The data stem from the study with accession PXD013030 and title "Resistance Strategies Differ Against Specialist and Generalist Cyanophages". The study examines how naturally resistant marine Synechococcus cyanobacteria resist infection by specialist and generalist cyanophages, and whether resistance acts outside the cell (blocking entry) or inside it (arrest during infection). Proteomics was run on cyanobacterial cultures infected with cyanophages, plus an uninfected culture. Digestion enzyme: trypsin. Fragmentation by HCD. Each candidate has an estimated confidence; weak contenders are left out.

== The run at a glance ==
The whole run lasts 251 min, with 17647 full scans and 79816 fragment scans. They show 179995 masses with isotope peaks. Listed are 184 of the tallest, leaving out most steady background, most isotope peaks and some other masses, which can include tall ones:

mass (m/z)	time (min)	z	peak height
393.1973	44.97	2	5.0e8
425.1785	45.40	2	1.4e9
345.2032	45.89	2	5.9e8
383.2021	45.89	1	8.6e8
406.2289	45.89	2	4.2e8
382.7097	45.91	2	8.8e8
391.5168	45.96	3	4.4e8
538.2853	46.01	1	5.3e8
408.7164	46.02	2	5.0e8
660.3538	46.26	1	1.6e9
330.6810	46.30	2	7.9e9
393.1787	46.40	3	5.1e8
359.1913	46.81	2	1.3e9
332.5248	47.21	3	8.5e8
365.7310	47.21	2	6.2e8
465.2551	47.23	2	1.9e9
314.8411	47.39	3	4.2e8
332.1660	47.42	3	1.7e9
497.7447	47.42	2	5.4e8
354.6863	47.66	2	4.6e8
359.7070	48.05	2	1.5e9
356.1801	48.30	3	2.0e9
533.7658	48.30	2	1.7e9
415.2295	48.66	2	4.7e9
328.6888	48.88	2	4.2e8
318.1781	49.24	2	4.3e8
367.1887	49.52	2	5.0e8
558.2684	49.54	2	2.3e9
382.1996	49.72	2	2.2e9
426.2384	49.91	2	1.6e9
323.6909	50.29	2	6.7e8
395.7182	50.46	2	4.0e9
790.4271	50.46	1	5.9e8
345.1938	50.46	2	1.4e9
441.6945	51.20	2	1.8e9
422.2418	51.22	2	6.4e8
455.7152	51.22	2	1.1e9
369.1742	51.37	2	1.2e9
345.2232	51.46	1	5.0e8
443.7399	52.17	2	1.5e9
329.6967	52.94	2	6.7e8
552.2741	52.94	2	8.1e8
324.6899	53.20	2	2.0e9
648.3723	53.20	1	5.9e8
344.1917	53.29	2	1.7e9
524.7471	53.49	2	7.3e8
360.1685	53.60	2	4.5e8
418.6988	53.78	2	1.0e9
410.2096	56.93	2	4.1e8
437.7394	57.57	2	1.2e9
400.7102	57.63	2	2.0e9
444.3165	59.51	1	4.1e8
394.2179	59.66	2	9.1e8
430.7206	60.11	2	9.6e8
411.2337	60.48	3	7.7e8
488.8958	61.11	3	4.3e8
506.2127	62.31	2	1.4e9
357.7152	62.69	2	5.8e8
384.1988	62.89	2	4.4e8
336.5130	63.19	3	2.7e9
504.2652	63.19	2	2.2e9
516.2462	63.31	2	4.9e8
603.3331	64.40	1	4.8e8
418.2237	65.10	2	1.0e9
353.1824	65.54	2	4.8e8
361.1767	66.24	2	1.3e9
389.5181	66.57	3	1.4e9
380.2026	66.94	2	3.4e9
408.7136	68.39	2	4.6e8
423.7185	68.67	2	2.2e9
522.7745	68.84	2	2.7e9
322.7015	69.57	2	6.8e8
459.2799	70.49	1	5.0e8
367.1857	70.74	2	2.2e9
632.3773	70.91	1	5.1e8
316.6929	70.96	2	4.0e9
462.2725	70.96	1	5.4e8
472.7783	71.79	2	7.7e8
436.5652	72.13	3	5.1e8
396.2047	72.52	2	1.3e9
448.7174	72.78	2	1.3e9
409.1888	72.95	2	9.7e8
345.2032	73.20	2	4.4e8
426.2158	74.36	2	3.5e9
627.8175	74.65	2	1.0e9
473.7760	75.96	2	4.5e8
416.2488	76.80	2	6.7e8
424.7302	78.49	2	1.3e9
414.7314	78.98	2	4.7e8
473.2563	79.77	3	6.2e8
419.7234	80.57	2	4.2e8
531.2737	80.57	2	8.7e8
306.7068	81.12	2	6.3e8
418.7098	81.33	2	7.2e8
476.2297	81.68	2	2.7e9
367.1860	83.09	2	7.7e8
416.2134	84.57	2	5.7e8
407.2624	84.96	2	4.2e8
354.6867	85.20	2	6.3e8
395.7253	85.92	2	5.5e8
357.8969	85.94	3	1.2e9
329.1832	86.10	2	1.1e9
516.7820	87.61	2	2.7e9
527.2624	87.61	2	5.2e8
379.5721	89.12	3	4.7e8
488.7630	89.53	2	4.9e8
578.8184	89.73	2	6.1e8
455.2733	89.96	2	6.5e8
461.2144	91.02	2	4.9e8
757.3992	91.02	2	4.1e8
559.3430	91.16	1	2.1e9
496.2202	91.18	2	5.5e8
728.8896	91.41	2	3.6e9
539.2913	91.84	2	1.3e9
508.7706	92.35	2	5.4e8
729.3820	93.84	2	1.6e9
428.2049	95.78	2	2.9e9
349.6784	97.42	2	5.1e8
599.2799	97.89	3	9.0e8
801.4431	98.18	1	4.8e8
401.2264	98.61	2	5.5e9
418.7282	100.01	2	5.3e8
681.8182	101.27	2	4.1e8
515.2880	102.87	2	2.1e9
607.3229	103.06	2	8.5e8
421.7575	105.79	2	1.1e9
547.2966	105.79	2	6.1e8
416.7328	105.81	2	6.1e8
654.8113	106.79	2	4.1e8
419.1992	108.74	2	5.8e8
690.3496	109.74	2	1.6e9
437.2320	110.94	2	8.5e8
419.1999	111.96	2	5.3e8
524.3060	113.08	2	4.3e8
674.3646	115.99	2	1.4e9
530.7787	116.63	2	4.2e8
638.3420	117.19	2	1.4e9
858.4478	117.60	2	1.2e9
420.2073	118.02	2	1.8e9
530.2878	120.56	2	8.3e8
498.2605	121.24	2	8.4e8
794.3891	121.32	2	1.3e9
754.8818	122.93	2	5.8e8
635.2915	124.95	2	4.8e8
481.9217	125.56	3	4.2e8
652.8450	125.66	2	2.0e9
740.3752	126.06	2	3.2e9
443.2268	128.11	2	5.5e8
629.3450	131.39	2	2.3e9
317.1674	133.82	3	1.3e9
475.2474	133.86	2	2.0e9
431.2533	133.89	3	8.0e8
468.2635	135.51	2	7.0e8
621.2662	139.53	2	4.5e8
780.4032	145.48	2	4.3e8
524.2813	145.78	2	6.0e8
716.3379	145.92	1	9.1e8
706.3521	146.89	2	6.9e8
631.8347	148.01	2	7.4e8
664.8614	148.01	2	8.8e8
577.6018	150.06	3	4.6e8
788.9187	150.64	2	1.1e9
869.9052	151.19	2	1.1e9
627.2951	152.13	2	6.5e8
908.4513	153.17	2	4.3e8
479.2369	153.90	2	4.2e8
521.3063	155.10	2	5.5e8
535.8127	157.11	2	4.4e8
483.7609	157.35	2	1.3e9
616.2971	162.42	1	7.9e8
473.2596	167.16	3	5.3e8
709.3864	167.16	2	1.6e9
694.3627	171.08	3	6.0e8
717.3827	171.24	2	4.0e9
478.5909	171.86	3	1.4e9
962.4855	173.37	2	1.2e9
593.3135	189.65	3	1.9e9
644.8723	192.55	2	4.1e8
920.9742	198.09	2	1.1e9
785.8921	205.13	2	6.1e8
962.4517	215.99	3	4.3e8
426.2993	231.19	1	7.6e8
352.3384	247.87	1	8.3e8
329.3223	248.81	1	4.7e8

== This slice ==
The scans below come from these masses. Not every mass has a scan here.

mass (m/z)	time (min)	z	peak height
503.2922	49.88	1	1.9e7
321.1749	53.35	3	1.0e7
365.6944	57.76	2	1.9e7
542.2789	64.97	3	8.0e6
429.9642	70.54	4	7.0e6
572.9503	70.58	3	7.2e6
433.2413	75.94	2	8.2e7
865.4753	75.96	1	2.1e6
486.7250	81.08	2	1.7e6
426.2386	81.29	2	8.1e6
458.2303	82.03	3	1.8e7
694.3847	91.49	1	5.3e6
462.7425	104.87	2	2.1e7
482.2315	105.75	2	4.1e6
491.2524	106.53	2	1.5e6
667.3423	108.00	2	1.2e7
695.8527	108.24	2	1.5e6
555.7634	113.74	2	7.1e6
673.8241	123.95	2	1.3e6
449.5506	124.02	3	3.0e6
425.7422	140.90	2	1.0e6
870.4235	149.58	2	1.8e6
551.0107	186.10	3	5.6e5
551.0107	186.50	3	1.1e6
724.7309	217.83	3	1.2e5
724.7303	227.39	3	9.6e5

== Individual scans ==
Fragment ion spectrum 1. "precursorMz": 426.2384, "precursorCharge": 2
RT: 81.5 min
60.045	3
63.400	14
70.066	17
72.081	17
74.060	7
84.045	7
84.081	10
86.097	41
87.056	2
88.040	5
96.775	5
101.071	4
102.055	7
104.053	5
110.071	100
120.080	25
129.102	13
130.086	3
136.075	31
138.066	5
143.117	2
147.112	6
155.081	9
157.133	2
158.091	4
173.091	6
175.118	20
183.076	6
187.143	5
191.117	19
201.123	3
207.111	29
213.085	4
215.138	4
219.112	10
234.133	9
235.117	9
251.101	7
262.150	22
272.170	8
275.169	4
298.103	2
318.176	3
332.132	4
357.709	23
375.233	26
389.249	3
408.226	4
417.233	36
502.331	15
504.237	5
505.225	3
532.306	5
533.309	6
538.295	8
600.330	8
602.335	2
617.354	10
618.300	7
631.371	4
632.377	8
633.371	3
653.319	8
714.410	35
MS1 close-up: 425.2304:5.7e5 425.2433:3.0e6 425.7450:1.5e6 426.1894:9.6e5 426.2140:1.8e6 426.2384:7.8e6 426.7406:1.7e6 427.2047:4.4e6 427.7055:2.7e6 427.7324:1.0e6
Peptide candidates: {"HPDLTIR": "very high, 99%"}
Labelled peaks: y(1) +R at 175.118, y(3) +TI at 389.249, y(4) +L at 502.331, y(5) +D at 617.354, y(6) +P at 714.410, y(6)^2 at 357.709, b(2) +HP at 235.117, y(1)-NH3 at 158.091, y(5)-NH3 at 600.330, b(3)-H2O at 332.132, precursor-H2O^2 at 417.233, internal-LT-CO at 187.143, internal-PD at 213.085, internal-LT at 215.138, P immonium at 70.066, T immonium at 74.060, L/I immonium at 86.097, D immonium at 88.040, H immonium at 110.071

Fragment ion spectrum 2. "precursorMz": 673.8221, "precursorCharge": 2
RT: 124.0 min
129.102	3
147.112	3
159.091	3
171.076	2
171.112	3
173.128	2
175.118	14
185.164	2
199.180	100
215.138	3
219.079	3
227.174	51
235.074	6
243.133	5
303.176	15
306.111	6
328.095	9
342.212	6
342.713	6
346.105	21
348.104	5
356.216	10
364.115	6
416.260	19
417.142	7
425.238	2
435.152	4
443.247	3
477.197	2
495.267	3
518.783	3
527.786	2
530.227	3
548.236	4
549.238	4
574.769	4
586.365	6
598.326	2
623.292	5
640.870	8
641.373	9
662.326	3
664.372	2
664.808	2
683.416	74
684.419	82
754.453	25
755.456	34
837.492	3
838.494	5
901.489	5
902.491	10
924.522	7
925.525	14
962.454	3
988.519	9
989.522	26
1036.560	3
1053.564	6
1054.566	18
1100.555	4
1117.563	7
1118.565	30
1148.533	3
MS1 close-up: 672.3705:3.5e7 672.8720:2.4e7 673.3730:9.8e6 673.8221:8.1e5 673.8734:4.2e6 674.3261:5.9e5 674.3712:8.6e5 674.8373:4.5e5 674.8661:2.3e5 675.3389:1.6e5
Peptide candidates: {"TPWLEHYGTDK": "high, 90%"}
Labelled peaks: y(1) +K at 147.112, y(8) at 962.454, y(9) +W at 1148.533, y(9)^2 at 574.769, y(10)^2 +P at 623.292, y(1)-H2O at 129.102, a(2) at 171.112, precursor-H2O^2 at 664.808, W immonium at 159.091
Further peaks fit a co-eluting peptide: LIESM[+15.9949]APGIIQR/2 at m/z 672.37, with y(1) at 175.118, b(2) at 227.174, y(2) at 303.176, b(3) at 356.216, y(3) at 416.260, b(4) at 443.247, y(5) at 586.365, y(6) at 683.416, y(7) at 754.453, y(8) at 901.489, y(9) at 988.519, y(10) at 1117.563

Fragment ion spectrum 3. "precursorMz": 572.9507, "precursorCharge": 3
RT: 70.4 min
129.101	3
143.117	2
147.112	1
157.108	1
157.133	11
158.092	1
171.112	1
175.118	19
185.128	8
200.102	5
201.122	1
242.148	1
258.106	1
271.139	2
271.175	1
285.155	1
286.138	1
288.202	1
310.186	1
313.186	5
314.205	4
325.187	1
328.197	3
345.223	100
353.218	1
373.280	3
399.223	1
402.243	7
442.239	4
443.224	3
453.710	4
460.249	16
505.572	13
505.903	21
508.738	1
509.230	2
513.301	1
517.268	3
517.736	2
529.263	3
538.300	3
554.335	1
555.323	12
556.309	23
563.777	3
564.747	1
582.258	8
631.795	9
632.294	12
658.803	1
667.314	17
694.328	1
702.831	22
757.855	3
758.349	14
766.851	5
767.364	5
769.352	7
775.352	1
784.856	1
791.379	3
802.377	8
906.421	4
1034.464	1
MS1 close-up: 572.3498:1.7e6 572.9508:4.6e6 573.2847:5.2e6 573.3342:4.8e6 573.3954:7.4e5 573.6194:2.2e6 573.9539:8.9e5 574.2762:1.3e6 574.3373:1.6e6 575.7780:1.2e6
Peptide candidates: {"LAQAAVEQHHDDGGIR": "very high, 99%"}
Labelled peaks: y(1) +R at 175.118, y(2) +I at 288.202, y(3) +G at 345.223, y(4) +G at 402.243, y(5) +D at 517.268, y(6) +D at 632.294, y(7) +H at 769.352, y(8) +H at 906.421, y(8)^2 at 453.710, y(9) +Q at 1034.464, y(9)^2 at 517.736, y(10)^2 +E at 582.258, y(11)^2 +V at 631.795, y(12)^2 +A at 667.314, y(13)^2 +A at 702.831, y(14)^2 +Q at 766.851, y(15)^2 +A at 802.377, b(2) +LA at 185.128, b(3) +Q at 313.186, b(6) +AAV at 554.335, y(1)-H2O at 157.108, y(1)-NH3 at 158.092, y(2)-NH3 at 271.175, y(3)-NH3 at 328.197, y(9)-H2O^2 at 508.738, y(9)-NH3^2 at 509.230, y(12)-NH3^2 at 658.803, y(14)-H2O^2 at 757.855, y(14)-NH3^2 at 758.349, a(2) at 157.133, internal-AV-CO at 143.117, internal-AV at 171.112, internal-AQ at 200.102, internal-AAV at 242.148, internal-EQ at 258.106, internal-AQA at 271.139

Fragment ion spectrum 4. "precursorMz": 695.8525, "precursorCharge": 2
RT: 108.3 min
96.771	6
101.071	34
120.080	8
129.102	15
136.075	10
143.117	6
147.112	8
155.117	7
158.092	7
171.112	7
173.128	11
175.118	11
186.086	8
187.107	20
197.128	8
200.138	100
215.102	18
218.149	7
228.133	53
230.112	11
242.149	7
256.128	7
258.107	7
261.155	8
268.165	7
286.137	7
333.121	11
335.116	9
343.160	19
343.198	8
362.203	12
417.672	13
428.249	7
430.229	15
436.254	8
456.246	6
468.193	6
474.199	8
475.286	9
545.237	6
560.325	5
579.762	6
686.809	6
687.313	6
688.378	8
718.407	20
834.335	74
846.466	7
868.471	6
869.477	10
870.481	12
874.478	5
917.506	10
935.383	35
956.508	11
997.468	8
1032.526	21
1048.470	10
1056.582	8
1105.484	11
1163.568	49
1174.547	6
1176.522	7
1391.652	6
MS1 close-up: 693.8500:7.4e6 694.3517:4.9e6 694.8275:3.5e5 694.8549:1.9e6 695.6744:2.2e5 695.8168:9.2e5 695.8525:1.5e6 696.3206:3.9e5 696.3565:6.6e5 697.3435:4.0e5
Peptide candidates: {"[+57.0215]-AVMDAQGSVLTNK": "moderate, 65%"}
Labelled peaks: y(1) +K at 147.112, y(2) +N at 261.155, y(3) +T at 362.203, y(4) +L at 475.286, y(7) +GSV at 718.407, y(8) +Q at 846.466, y(9) +A at 917.506, y(10) +D at 1032.526, y(11) +M at 1163.568, b(2) +[+57.0215]-AV at 228.133, b(4) +MD at 474.199, b(5) +A at 545.237, y(1)-H2O at 129.102, a(1) at 101.071, a(2) at 200.138, internal-VLTN at 428.249

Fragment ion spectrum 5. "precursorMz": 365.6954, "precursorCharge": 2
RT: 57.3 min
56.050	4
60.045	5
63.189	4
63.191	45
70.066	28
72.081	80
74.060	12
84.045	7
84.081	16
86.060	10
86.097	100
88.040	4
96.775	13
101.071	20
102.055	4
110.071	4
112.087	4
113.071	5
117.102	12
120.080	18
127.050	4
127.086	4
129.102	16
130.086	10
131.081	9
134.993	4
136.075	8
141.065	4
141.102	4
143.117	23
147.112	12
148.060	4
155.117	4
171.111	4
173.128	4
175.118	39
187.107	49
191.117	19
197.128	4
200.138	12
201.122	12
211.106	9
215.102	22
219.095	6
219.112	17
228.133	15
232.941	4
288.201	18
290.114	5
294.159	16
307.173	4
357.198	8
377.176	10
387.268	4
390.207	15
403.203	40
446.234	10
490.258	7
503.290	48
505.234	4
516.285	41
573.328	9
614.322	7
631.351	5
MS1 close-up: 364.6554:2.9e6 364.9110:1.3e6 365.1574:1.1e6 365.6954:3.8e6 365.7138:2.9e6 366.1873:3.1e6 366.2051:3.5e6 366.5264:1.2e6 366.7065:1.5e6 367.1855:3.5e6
Peptide candidates: {"DVIGGNR": "moderate, 75%"}
Labelled peaks: y(1) +R at 175.118, y(4) +GGN at 403.203, y(5) +I at 516.285, b(2) +DV at 215.102, a(1) at 88.040, a(2) at 187.107, internal-IGG at 228.133, V immonium at 72.081, L/I immonium at 86.097, R-NH3 immonium at 112.087

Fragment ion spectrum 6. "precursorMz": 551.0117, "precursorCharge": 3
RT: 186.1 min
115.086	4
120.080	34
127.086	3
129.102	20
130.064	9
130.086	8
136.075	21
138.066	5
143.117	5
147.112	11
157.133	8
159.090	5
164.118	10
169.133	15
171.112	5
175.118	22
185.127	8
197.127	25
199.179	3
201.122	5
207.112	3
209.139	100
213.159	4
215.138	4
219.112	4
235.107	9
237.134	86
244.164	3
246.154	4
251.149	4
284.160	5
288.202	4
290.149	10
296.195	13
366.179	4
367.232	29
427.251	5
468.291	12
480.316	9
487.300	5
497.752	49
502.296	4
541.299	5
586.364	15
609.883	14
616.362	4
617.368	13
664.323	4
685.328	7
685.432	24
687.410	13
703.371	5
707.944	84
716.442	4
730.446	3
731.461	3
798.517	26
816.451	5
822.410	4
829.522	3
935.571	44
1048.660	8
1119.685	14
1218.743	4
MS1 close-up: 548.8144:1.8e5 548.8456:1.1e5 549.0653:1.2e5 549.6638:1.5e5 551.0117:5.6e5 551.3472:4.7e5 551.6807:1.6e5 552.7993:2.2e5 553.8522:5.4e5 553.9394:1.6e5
Peptide candidates: {"HVPVVAIHLVQLVAR": "very high, 99%"}
Labelled peaks: y(1) +R at 175.118, y(2) +A at 246.154, y(5) +QLV at 586.364, y(6) +V at 685.432, y(7) +L at 798.517, y(8) +H at 935.571, y(8)^2 at 468.291, y(9) +I at 1048.660, y(10) +A at 1119.685, y(11)^2 +V at 609.883, y(13)^2 +PV at 707.944, b(2) +HV at 237.134, b(7) at 716.442, b(8)^2 +H at 427.251, b(14)-NH3^2 at 730.446, a(2) at 209.139, internal-VA-CO at 143.117, internal-AI-CO at 157.133, internal-VP-CO at 169.133, internal-VA at 171.112, internal-AI at 185.127, internal-VP at 197.127, internal-LV at 213.159, internal-IH at 251.149, internal-VPV at 296.195, internal-PVVA at 367.232, internal-PVVAI at 480.316

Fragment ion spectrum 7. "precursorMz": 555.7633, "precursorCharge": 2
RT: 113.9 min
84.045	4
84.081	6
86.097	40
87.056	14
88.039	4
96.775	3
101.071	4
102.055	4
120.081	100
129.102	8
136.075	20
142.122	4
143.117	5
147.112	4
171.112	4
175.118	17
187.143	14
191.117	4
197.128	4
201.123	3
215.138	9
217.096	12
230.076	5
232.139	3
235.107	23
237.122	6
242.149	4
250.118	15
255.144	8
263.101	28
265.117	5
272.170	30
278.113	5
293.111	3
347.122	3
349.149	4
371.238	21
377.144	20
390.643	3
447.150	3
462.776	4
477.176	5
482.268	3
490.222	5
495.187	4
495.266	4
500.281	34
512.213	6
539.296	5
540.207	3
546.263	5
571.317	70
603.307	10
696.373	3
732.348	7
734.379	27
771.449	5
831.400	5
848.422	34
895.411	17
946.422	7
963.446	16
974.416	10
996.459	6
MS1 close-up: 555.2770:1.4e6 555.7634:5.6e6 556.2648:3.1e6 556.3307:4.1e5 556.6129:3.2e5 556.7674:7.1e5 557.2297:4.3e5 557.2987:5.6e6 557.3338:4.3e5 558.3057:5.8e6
Peptide candidates: {"FDNYAEVPR": "very high, 99%"}
Labelled peaks: y(1) +R at 175.118, y(2) +P at 272.170, y(3) +V at 371.238, y(4) +E at 500.281, y(5) +A at 571.317, y(6) +Y at 734.379, y(7) +N at 848.422, y(8) +D at 963.446, b(2) +FD at 263.101, b(3) +N at 377.144, b(4) +Y at 540.207, y(2)-NH3 at 255.144, y(4)-H2O at 482.268, y(7)-NH3 at 831.400, y(8)-NH3 at 946.422, a(2) at 235.107, a(3) at 349.149, a(4) at 512.213, internal-VP at 197.128, internal-DN at 230.076, internal-NY-CO at 250.118, internal-NY at 278.113, E-H2O immonium at 84.045, N immonium at 87.056, D immonium at 88.039, E immonium at 102.055, F immonium at 120.081, Y immonium at 136.075

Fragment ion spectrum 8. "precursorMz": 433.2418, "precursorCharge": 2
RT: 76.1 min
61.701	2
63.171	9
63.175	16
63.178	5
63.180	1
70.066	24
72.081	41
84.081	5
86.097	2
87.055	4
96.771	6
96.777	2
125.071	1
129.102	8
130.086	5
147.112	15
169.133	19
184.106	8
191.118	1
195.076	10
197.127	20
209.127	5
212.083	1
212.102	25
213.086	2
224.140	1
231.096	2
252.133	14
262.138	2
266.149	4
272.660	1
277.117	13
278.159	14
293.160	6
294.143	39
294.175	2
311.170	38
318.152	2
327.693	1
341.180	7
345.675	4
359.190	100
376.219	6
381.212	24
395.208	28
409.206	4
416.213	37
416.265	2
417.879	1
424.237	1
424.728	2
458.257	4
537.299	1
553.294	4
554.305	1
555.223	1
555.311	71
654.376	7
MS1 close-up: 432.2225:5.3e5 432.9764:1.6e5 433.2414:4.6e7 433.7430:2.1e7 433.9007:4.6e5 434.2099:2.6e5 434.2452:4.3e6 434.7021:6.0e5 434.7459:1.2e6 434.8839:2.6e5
Peptide candidates: {"NPVPVPDK": "very high, 99%"}
Labelled peaks: y(1) +K at 147.112, y(2) +D at 262.138, y(3) +P at 359.190, y(4) +V at 458.257, y(5) +P at 555.311, y(5)^2 at 278.159, y(6) +V at 654.376, y(6)^2 at 327.693, y(7)^2 +P at 376.219, b(2) +NP at 212.102, b(3) +V at 311.170, y(1)-H2O at 129.102, y(1)-NH3 at 130.086, y(3)-H2O at 341.180, y(5)-H2O at 537.299, b(2)-NH3 at 195.076, b(3)-H2O at 293.160, b(3)-NH3 at 294.143, a(1) at 87.055, a(2) at 184.106, precursor-H2O^2 at 424.237, precursor-NH3^2 at 424.728, internal-PV-CO at 169.133, internal-PV at 197.127, internal-PD at 213.086, internal-PVPD at 409.206, P immonium at 70.066, V immonium at 72.081, K-NH3 immonium at 84.081

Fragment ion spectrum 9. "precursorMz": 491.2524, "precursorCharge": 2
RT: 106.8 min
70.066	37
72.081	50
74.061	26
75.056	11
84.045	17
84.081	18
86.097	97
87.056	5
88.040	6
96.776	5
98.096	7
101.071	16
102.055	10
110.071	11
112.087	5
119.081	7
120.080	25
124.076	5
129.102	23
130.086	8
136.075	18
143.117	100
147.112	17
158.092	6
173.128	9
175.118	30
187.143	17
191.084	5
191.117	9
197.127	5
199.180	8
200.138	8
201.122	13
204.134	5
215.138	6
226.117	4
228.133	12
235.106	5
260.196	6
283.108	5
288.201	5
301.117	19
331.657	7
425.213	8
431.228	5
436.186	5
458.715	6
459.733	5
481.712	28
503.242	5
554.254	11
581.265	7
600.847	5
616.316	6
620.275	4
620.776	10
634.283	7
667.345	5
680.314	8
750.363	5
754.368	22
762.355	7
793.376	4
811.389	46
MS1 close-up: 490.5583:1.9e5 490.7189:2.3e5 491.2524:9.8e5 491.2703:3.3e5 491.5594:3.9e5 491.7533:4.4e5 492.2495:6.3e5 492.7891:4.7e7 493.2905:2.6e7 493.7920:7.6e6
Peptide candidates: {"[+57.0215]-IGSLESYR": "high, 85%"}
Labelled peaks: y(1) +R at 175.118, y(3) +SY at 425.213, y(4) +E at 554.254, y(5) +L at 667.345, y(6) +S at 754.368, y(7) +G at 811.389, b(2) +[+57.0215]-IG at 228.133, y(1)-NH3 at 158.092, y(7)-H2O at 793.376, a(1) at 143.117, a(2) at 200.138, internal-SL-CO at 173.128, internal-SL at 201.122, E-H2O immonium at 84.045, L/I immonium at 86.097, E immonium at 102.055, R-NH3 immonium at 112.087, Y immonium at 136.075

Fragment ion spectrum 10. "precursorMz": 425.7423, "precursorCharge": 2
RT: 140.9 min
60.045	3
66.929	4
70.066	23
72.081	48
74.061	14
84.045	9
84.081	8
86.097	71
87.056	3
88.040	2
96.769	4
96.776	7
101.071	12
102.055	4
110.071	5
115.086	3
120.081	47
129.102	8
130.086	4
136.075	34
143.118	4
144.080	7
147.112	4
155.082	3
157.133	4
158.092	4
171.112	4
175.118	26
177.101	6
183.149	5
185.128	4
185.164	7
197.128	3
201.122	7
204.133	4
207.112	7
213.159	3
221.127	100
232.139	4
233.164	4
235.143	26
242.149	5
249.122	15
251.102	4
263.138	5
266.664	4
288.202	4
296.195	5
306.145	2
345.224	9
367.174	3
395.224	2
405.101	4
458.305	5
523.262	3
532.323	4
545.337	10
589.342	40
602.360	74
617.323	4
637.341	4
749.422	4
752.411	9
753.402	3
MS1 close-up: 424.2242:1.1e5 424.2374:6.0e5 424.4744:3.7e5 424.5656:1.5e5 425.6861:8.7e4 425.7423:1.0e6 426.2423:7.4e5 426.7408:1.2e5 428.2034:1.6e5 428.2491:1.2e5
Peptide candidates: {"TFGSLLGR": "very high, 99%"}
Labelled peaks: y(1) +R at 175.118, y(2) +G at 232.139, y(3) +L at 345.224, y(4) +L at 458.305, y(5) +S at 545.337, y(6) +G at 602.360, y(7) +F at 749.422, b(2) +TF at 249.122, b(3) +G at 306.145, y(1)-NH3 at 158.092, a(1) at 74.061, a(2) at 221.127, internal-LG-CO at 143.118, internal-LG at 171.112, internal-SL at 201.122, S immonium at 60.045, L/I immonium at 86.097, F immonium at 120.081

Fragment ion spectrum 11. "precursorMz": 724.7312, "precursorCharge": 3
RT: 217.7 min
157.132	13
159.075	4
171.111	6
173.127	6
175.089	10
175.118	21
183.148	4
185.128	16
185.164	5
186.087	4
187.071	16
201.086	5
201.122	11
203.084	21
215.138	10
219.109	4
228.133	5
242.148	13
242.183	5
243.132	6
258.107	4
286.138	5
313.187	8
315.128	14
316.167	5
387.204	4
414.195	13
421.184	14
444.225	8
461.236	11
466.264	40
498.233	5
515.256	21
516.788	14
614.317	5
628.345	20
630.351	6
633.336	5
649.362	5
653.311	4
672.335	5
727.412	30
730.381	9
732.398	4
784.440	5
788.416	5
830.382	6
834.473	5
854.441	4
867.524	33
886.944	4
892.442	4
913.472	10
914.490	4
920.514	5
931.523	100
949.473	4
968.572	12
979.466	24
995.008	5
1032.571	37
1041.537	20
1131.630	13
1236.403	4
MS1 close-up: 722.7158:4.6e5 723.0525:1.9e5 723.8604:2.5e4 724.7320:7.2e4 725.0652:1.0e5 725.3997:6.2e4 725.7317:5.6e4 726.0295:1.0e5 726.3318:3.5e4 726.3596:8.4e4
Peptide candidates: {"MALQALVGEQVTPSM[+15.9949]LNLLK": "very high, 99%"}
Labelled peaks: y(7) at 834.473, y(8) +P at 931.523, y(8)^2 at 466.264, y(9) +T at 1032.571, y(9)^2 at 516.788, y(10) +V at 1131.630, y(11)^2 +Q at 630.351, b(2) +MA at 203.084, b(3) +L at 316.167, b(4) +Q at 444.225, b(6) +AL at 628.345, b(7) +V at 727.412, b(8) +G at 784.440, b(9) +E at 913.472, b(10) +Q at 1041.537, y(2)-H2O at 242.183, y(8)-CH4SO at 867.524, y(8)-NH3 at 914.490, y(9)-CH4SO at 968.572, b(5)-NH3 at 498.233, a(2) at 175.089, internal-AL-CO at 157.132, internal-GE-CO at 159.075, internal-VT-CO at 173.127, internal-AL at 185.128, internal-GE at 187.071, internal-VT at 201.122, internal-QV at 228.133, internal-LQ at 242.148, internal-EQ at 258.107, internal-VGE at 286.138, internal-ALQ at 313.187, internal-GEQ at 315.128, internal-VGEQ at 414.195, internal-PSM[+15.9949]LNL at 672.335

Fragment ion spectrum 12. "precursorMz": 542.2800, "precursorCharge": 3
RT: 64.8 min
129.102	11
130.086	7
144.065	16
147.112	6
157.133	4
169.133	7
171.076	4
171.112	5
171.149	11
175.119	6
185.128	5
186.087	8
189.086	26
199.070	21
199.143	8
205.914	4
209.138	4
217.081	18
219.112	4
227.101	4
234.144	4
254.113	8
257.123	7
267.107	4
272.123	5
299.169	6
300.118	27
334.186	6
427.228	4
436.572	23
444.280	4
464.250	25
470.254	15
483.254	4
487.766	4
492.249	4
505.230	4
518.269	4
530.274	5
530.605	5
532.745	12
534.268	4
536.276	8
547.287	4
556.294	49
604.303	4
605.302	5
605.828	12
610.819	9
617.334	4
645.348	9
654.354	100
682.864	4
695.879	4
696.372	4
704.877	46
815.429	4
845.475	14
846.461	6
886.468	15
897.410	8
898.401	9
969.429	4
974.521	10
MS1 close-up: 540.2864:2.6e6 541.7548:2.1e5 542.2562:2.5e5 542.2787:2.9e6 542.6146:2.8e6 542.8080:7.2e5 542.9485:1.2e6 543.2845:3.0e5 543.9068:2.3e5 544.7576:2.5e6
Peptide candidates: {"DTTPVHESASRPLSK": "very high, 99%"}
Labelled peaks: y(1) +K at 147.112, y(2) +S at 234.144, y(4) +PL at 444.280, y(8) at 845.475, y(9) +E at 974.521, y(9)^2 at 487.766, y(10)^2 +H at 556.294, y(11)^2 +V at 605.828, y(12)^2 +P at 654.354, y(12)^3 at 436.572, y(13)^2 +T at 704.877, y(13)^3 at 470.254, b(2) +DT at 217.081, y(1)-H2O at 129.102, y(1)-NH3 at 130.086, y(10)-H2O^2 at 547.287, y(12)-H2O^2 at 645.348, y(13)-H2O^2 at 695.879, b(2)-H2O at 199.070, b(3)-H2O at 300.118, a(2) at 189.086, precursor-H2O^3 at 536.276, internal-HE at 267.107, internal-PVH at 334.186

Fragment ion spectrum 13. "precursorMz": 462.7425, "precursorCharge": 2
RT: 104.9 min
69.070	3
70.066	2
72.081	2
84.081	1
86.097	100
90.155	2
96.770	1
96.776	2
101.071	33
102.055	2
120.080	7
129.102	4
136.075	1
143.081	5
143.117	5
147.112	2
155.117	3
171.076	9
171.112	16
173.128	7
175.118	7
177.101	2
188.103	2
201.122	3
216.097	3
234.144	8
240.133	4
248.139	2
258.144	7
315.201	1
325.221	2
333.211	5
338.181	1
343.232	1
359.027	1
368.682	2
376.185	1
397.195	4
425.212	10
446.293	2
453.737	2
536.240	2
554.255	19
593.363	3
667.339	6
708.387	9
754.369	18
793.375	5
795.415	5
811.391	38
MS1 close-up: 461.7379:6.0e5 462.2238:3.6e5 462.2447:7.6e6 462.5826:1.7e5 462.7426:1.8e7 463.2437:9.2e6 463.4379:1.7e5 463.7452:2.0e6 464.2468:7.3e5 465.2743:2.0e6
Compared with scan 9, the neutral mass is about 57.02 Da lighter. Shared peaks include scan 9's y(1), y(3), y(4), y(5), y(6) and y(7). Moved by the same mass: that scan's b(2) to 171.112.
Peptide candidates: {"IGSLESYR": "very high, 99%"}
Labelled peaks: y(1) +R at 175.118, y(2) +Y at 338.181, y(3) +S at 425.212, y(4) +E at 554.255, y(5) +L at 667.339, y(6) +S at 754.369, y(7) +G at 811.391, b(2) +IG at 171.112, b(3) +S at 258.144, y(4)-H2O at 536.240, y(6)-H2O^2 at 368.682, y(7)-H2O at 793.375, y(7)-H2O^2 at 397.195, b(3)-H2O at 240.133, a(2) at 143.117, precursor-H2O^2 at 453.737, internal-SL-CO at 173.128, internal-SL at 201.122, L/I immonium at 86.097, E immonium at 102.055, Y immonium at 136.075

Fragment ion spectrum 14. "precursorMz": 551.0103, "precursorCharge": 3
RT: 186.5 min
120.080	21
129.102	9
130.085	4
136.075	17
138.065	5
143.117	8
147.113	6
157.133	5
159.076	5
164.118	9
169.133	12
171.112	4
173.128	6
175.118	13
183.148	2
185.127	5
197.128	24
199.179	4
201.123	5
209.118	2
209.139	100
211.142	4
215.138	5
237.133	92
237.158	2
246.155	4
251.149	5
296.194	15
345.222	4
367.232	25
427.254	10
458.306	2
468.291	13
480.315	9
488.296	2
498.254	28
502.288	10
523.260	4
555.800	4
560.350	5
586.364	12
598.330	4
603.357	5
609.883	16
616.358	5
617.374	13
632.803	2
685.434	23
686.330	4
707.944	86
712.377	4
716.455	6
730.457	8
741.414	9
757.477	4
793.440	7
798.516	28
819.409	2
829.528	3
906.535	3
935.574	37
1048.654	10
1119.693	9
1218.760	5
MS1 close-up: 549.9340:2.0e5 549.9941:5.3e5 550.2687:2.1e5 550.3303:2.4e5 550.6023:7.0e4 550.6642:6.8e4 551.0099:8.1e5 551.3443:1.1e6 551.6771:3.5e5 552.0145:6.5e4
Same precursor as scan 6 and at about the same time. Recurring here: scan 6's y(6), y(7), y(8), y(8)^2, y(9), y(10), y(11)^2 and y(13)^2.
Peptide candidates: {"HVPVVAIHLVQLVAR": "very high, 99%"}
Labelled peaks: y(1) +R at 175.118, y(2) +A at 246.155, y(3) +V at 345.222, y(4) +L at 458.306, y(5) +Q at 586.364, y(6) +V at 685.434, y(7) +L at 798.516, y(8) +H at 935.574, y(8)^2 at 468.291, y(9) +I at 1048.654, y(10) +A at 1119.693, y(10)^2 at 560.350, y(11) +V at 1218.760, y(11)^2 at 609.883, y(13)^2 +PV at 707.944, y(14)^2 +V at 757.477, b(2) +HV at 237.133, b(6) at 603.357, b(8)^2 +IH at 427.254, a(2) at 209.139, internal-VA-CO at 143.117, internal-AI-CO at 157.133, internal-VP-CO at 169.133, internal-VA at 171.112, internal-AI at 185.127, internal-VP at 197.128, internal-IH at 251.149, internal-VPV at 296.194, internal-PVVA at 367.232, internal-PVVAI at 480.315, internal-PVVAIH at 617.374

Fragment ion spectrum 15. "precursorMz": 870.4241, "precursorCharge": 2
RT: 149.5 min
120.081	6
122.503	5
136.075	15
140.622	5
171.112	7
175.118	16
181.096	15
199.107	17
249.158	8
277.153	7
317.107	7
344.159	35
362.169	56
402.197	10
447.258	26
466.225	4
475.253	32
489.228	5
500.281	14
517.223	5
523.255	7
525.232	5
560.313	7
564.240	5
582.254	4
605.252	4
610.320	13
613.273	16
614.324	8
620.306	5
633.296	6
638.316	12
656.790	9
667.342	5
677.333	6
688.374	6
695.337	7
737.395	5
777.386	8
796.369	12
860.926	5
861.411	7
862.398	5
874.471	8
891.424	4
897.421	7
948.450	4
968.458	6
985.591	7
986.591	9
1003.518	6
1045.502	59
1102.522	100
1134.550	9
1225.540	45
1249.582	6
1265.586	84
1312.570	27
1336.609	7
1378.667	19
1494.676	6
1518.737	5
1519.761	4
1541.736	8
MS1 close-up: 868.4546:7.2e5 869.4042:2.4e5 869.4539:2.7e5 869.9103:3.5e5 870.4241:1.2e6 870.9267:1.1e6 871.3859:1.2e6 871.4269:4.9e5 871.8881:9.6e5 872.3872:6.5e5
Peptide candidates: {"PTYIYGPGNYNPVER": "very high, 99%"}
Labelled peaks: y(1) +R at 175.118, y(4) +PVE at 500.281, y(5) +N at 614.324, y(6) +Y at 777.386, y(7) +N at 891.424, y(8) +G at 948.450, y(9) +P at 1045.502, y(9)^2 at 523.255, y(10) +G at 1102.522, y(11) +Y at 1265.586, y(11)^2 at 633.296, y(12) +I at 1378.667, y(13) +Y at 1541.736, b(2) +PT at 199.107, b(3) +Y at 362.169, b(4) +I at 475.253, b(5) +Y at 638.316, b(6) +G at 695.337, b(2)-H2O at 181.096, b(3)-H2O at 344.159, b(5)-H2O at 620.306, b(6)-H2O at 677.333, a(2) at 171.112, a(4) at 447.258, a(5) at 610.320, a(6) at 667.342, precursor-H2O^2 at 861.411, internal-YI-CO at 249.158, internal-YI at 277.153, Y immonium at 136.075

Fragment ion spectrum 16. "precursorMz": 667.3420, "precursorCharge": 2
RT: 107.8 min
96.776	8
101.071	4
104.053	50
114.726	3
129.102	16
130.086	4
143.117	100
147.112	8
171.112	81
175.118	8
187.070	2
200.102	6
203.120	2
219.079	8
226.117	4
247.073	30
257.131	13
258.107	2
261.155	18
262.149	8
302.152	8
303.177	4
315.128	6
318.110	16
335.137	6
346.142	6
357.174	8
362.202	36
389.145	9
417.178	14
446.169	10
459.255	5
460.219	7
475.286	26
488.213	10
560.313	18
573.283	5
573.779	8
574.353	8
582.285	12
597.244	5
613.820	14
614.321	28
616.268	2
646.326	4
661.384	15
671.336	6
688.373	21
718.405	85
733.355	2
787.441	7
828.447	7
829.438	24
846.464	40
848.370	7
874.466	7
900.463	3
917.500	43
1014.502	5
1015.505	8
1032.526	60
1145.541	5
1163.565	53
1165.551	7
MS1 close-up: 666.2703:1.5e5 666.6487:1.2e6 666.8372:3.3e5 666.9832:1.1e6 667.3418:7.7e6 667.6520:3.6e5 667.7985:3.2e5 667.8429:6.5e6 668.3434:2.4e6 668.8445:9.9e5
Peptide candidates: {"AVMDAQGSVLTNK": "very high, 99%"}
Labelled peaks: y(1) +K at 147.112, y(2) +N at 261.155, y(3) +T at 362.202, y(4) +L at 475.286, y(5) +V at 574.353, y(6) +S at 661.384, y(7) +G at 718.405, y(8) +Q at 846.464, y(9) +A at 917.500, y(9)^2 at 459.255, y(10) +D at 1032.526, y(11) +M at 1163.565, y(11)^2 at 582.285, b(2) +AV at 171.112, b(3) +M at 302.152, b(4) +D at 417.178, b(5) +A at 488.213, b(6) +Q at 616.268, y(1)-H2O at 129.102, y(1)-NH3 at 130.086, y(8)-H2O at 828.447, y(8)-NH3 at 829.438, y(10)-NH3 at 1015.505, y(11)-H2O^2 at 573.283, y(11)-NH3^2 at 573.779, a(2) at 143.117, a(5) at 460.219, internal-DA at 187.070, internal-AQ at 200.102, internal-MD-CO at 219.079, internal-MD at 247.073, internal-DAQ at 315.128, internal-MDA at 318.110, internal-VMD at 346.142, internal-MDAQ at 446.169, Q immonium at 101.071, M immonium at 104.053

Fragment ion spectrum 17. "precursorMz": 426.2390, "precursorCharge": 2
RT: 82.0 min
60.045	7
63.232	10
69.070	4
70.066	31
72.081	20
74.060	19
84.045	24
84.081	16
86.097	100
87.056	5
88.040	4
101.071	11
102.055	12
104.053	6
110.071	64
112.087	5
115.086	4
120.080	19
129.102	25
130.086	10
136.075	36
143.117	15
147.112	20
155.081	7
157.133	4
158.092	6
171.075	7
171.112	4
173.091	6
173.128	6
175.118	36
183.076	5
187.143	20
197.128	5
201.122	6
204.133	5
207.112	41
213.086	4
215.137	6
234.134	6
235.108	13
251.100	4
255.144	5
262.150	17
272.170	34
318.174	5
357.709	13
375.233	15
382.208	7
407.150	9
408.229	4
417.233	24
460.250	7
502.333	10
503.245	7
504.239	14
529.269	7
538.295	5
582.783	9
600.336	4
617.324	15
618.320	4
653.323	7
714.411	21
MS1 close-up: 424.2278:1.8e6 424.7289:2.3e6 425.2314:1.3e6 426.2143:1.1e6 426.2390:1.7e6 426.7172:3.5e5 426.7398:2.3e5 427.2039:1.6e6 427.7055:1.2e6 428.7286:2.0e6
Same precursor as scan 1. Recurring here: scan 1's y(1), y(4), y(6) and y(6)^2.
Peptide candidates: {"HPDLTIR": "moderate, 75%"}
Labelled peaks: y(1) +R at 175.118, y(4) +LTI at 502.333, y(6) +PD at 714.411, y(6)^2 at 357.709, y(1)-NH3 at 158.092, y(5)-NH3 at 600.336, precursor-H2O^2 at 417.233, P immonium at 70.066, T immonium at 74.060, L/I immonium at 86.097, D immonium at 88.040, H immonium at 110.071, R-NH3 immonium at 112.087

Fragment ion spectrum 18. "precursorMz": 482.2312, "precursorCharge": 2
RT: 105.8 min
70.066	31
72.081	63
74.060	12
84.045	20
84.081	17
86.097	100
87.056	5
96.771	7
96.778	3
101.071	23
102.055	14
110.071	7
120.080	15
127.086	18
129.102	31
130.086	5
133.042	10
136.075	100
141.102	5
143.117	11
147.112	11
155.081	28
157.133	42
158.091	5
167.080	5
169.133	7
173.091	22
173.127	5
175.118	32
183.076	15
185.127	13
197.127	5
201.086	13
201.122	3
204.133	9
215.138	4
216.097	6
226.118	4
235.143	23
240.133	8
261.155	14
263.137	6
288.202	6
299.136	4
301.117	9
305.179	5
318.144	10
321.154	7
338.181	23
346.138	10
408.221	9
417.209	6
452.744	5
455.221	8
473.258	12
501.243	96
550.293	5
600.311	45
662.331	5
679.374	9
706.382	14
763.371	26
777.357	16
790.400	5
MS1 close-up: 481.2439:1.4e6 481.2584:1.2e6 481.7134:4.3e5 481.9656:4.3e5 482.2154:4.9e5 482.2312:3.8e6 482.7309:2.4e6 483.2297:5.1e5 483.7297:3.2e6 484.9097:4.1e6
Peptide candidates: {"EAYVYYR": "very high, 99%"}
Labelled peaks: y(1) +R at 175.118, y(2) +Y at 338.181, y(3) +Y at 501.243, y(4) +V at 600.311, y(5) +Y at 763.371, b(2) +EA at 201.086, y(1)-NH3 at 158.091, y(2)-NH3 at 321.154, b(2)-H2O at 183.076, b(3)-H2O at 346.138, a(1) at 102.055, a(2) at 173.091, internal-YV-CO at 235.143, internal-YV at 263.137, V immonium at 72.081, E-H2O immonium at 84.045, Y immonium at 136.075

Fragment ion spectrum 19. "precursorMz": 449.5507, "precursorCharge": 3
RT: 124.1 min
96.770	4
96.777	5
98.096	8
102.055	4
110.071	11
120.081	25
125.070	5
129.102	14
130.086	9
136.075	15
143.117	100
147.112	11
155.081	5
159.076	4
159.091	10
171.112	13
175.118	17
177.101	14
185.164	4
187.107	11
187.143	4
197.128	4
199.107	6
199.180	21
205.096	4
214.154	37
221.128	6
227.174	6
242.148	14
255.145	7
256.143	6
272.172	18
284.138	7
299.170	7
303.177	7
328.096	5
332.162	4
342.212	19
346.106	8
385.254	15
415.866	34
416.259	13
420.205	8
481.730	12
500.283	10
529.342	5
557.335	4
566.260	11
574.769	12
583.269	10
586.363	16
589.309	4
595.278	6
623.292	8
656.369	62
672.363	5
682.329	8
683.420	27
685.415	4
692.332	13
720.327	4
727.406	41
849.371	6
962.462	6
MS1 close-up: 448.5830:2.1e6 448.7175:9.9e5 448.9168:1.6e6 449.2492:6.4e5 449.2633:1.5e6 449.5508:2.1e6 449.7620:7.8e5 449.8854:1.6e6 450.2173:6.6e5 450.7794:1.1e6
The same neutral mass as scan 2, in a different charge state and at about the same time. The peaks in common include scan 2's y(1), y(8), y(9)^2 and y(10)^2.
Peptide candidates: {"TPWLEHYGTDK": "very high, 99%"}
Labelled peaks: y(1) +K at 147.112, y(4) +GTD at 420.205, y(5) +Y at 583.269, y(6) +H at 720.327, y(7) +E at 849.371, y(8) +L at 962.462, y(8)^2 at 481.730, y(9)^2 +W at 574.769, y(10)^2 +P at 623.292, y(10)^3 at 415.866, b(2) +TP at 199.107, y(1)-H2O at 129.102, y(1)-NH3 at 130.086, y(9)-NH3^2 at 566.260, a(2) at 171.112, E immonium at 102.055, H immonium at 110.071, Y immonium at 136.075, W immonium at 159.091
Further peaks fit a co-eluting peptide: LIESM[+15.9949]APGIIQR/3 at m/z 448.58, with y(1) at 175.118, b(2) at 227.174, y(2) at 303.177, y(3) at 416.259, y(4) at 529.342, y(5) at 586.363, y(6) at 683.420

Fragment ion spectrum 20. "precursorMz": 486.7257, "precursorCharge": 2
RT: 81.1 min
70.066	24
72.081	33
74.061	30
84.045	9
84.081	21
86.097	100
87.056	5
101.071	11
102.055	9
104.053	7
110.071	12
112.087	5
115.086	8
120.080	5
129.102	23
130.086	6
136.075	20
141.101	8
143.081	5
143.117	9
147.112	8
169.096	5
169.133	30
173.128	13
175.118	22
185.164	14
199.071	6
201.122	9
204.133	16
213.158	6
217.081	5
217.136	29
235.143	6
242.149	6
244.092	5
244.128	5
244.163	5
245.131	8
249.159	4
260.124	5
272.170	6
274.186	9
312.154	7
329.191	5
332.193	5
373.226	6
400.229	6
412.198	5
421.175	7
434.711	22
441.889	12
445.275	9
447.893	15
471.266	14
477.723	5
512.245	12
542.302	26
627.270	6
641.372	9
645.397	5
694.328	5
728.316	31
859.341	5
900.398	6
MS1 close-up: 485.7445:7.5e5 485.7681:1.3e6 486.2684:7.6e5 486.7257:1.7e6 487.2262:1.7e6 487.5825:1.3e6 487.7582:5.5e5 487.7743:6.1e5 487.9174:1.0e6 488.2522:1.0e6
Peptide candidates: {"LMTDSYSR": "high, 95%"}
Labelled peaks: y(1) +R at 175.118, y(4) +SYS at 512.245, y(5) +D at 627.270, y(6) +T at 728.316, b(2) +LM at 245.131, y(7)-H2O^2 at 421.175, a(2) at 217.136, precursor-H2O^2 at 477.723, T immonium at 74.061, L/I immonium at 86.097, M immonium at 104.053, R-NH3 immonium at 112.087, Y immonium at 136.075

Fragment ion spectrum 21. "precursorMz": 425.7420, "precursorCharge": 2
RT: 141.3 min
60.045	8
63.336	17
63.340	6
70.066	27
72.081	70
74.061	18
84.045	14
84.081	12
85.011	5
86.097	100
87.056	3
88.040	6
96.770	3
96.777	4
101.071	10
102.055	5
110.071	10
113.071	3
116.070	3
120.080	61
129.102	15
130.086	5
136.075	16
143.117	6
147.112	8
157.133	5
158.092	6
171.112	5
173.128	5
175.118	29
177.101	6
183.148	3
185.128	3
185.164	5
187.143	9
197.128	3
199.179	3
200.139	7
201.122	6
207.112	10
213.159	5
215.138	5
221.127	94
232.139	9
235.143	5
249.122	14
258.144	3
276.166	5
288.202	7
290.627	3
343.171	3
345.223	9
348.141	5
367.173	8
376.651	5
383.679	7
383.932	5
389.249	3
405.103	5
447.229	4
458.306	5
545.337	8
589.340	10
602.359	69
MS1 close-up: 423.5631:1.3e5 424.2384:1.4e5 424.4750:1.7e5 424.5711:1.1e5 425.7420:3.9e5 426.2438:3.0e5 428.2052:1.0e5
Same precursor as scan 10 and at about the same time. Shared peaks include scan 10's b(2), y(1), y(2), y(3), y(4), y(5) and y(6).
Peptide candidates: {"TFGSLLGR": "very high, 99%"}
Labelled peaks: y(1) +R at 175.118, y(2) +G at 232.139, y(3) +L at 345.223, y(4) +L at 458.306, y(5) +S at 545.337, y(6) +G at 602.359, b(2) +TF at 249.122, y(1)-NH3 at 158.092, a(1) at 74.061, a(2) at 221.127, internal-LG-CO at 143.117, internal-LG at 171.112, internal-SL-CO at 173.128, internal-SL at 201.122, internal-GSL at 258.144, S immonium at 60.045, L/I immonium at 86.097, F immonium at 120.080

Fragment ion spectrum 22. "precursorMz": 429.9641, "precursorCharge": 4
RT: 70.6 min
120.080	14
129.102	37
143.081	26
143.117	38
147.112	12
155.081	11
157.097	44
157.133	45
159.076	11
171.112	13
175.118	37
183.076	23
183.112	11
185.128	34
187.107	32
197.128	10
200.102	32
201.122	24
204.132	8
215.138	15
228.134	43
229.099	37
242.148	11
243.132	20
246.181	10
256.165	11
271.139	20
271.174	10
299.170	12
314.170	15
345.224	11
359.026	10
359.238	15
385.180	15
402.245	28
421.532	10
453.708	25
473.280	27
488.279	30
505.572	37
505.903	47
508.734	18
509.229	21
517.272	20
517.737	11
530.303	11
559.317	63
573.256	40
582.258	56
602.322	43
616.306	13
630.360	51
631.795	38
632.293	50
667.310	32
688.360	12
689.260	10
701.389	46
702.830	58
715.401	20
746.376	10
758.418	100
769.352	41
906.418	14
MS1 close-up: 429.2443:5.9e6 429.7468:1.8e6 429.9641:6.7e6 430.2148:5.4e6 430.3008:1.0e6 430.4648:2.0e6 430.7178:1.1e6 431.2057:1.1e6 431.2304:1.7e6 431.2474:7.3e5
Same neutral mass as scan 3, in a different charge state and at about the same time. Shared peaks include scan 3's y(7), y(8), y(8)^2, y(9)^2, y(10)^2, y(11)^2, y(12)^2 and y(13)^2.
Peptide candidates: {"LAQAAVEQHHDDGGIR": "very high, 99%"}
Labelled peaks: y(1) +R at 175.118, y(3) +GI at 345.224, y(4) +G at 402.245, y(5) +D at 517.272, y(6) +D at 632.293, y(7) +H at 769.352, y(7)^2 at 385.180, y(8) +H at 906.418, y(8)^2 at 453.708, y(9)^2 +Q at 517.737, y(10)^2 +E at 582.258, y(11)^2 +V at 631.795, y(11)^3 at 421.532, y(12)^2 +A at 667.310, y(13)^2 +A at 702.830, b(2) +LA at 185.128, y(2)-NH3 at 271.174, y(9)-H2O^2 at 508.734, y(9)-NH3^2 at 509.229, y(10)-H2O^2 at 573.256, a(2) at 157.133, internal-AAV at 242.148, internal-AQA at 271.139
Further peaks fit a co-eluting peptide: VGAAAEAIR/2 at m/z 429.24, with b(2) at 157.097, b(3) at 228.134, b(4) at 299.170, y(3) at 359.238, y(4) at 488.279, y(5) at 559.317, y(7) at 701.389

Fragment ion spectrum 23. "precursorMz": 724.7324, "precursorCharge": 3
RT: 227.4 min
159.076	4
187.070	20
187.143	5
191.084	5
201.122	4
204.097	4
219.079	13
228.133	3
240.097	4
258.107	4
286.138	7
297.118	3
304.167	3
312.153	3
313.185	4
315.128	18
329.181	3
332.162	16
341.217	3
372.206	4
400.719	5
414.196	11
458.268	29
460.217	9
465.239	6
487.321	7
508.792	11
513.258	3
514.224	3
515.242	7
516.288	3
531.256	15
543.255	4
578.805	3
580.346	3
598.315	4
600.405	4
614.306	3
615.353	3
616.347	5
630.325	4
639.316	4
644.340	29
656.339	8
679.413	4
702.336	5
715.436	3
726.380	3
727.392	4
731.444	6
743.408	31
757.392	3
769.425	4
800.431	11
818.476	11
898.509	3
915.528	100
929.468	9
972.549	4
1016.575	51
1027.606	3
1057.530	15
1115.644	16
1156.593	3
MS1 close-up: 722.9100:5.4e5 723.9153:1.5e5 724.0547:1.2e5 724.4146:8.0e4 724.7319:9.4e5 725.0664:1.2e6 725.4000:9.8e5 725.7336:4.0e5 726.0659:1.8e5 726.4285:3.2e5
Peptide candidates: {"M[+15.9949]ALQALVGEQVTPSMLNLLK": "very high, 99%"}
Labelled peaks: y(3)^2 +LLK at 187.143, y(4) +N at 487.321, y(5) +L at 600.405, y(6) +M at 731.444, y(7) +S at 818.476, y(8) +P at 915.528, y(8)^2 at 458.268, y(9) +T at 1016.575, y(9)^2 at 508.792, y(10) +V at 1115.644, b(2) +M[+15.9949]A at 219.079, b(3) +L at 332.162, b(4) +Q at 460.217, b(5) +A at 531.256, b(6) +L at 644.340, b(7) +V at 743.408, b(8) +G at 800.431, b(9) +E at 929.468, b(10) +Q at 1057.530, b(11) +V at 1156.593, y(8)-NH3 at 898.509, b(6)-CH4SO at 580.346, b(7)-CH4SO at 679.413, b(7)-NH3 at 726.380, a(2) at 191.084, a(3) at 304.167, a(6) at 616.347, internal-GE-CO at 159.076, internal-GE at 187.070, internal-VT at 201.122, internal-QV at 228.133, internal-EQ-H2O at 240.097, internal-EQ at 258.107, internal-VGE at 286.138, internal-GEQ-H2O at 297.118, internal-ALQ at 313.185, internal-GEQ at 315.128, internal-QVT at 329.181, internal-LNL at 341.217, internal-VGEQ at 414.196, internal-PSMLN at 543.255, internal-PSMLNL at 656.339

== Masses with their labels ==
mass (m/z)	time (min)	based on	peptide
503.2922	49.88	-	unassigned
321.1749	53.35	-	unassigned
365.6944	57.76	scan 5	DVIGGNR (uncertain)
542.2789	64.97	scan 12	DTTPVHESASRPLSK
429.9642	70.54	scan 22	LAQAAVEQHHDDGGIR
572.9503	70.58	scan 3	LAQAAVEQHHDDGGIR
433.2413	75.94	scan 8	NPVPVPDK
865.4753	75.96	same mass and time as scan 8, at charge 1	NPVPVPDK
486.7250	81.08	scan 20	LMTDSYSR
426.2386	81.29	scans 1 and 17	HPDLTIR
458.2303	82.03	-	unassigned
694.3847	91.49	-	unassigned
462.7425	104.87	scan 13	IGSLESYR
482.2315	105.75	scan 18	EAYVYYR
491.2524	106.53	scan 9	[+57.0215]-IGSLESYR
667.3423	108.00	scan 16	AVMDAQGSVLTNK
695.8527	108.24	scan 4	[+57.0215]-AVMDAQGSVLTNK (uncertain)
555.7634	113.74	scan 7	FDNYAEVPR
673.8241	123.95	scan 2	TPWLEHYGTDK
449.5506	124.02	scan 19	TPWLEHYGTDK
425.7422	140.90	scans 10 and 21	TFGSLLGR
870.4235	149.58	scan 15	PTYIYGPGNYNPVER
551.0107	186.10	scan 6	HVPVVAIHLVQLVAR
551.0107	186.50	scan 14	HVPVVAIHLVQLVAR
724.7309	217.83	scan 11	MALQALVGEQVTPSM[+15.9949]LNLLK
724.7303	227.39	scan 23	M[+15.9949]ALQALVGEQVTPSMLNLLK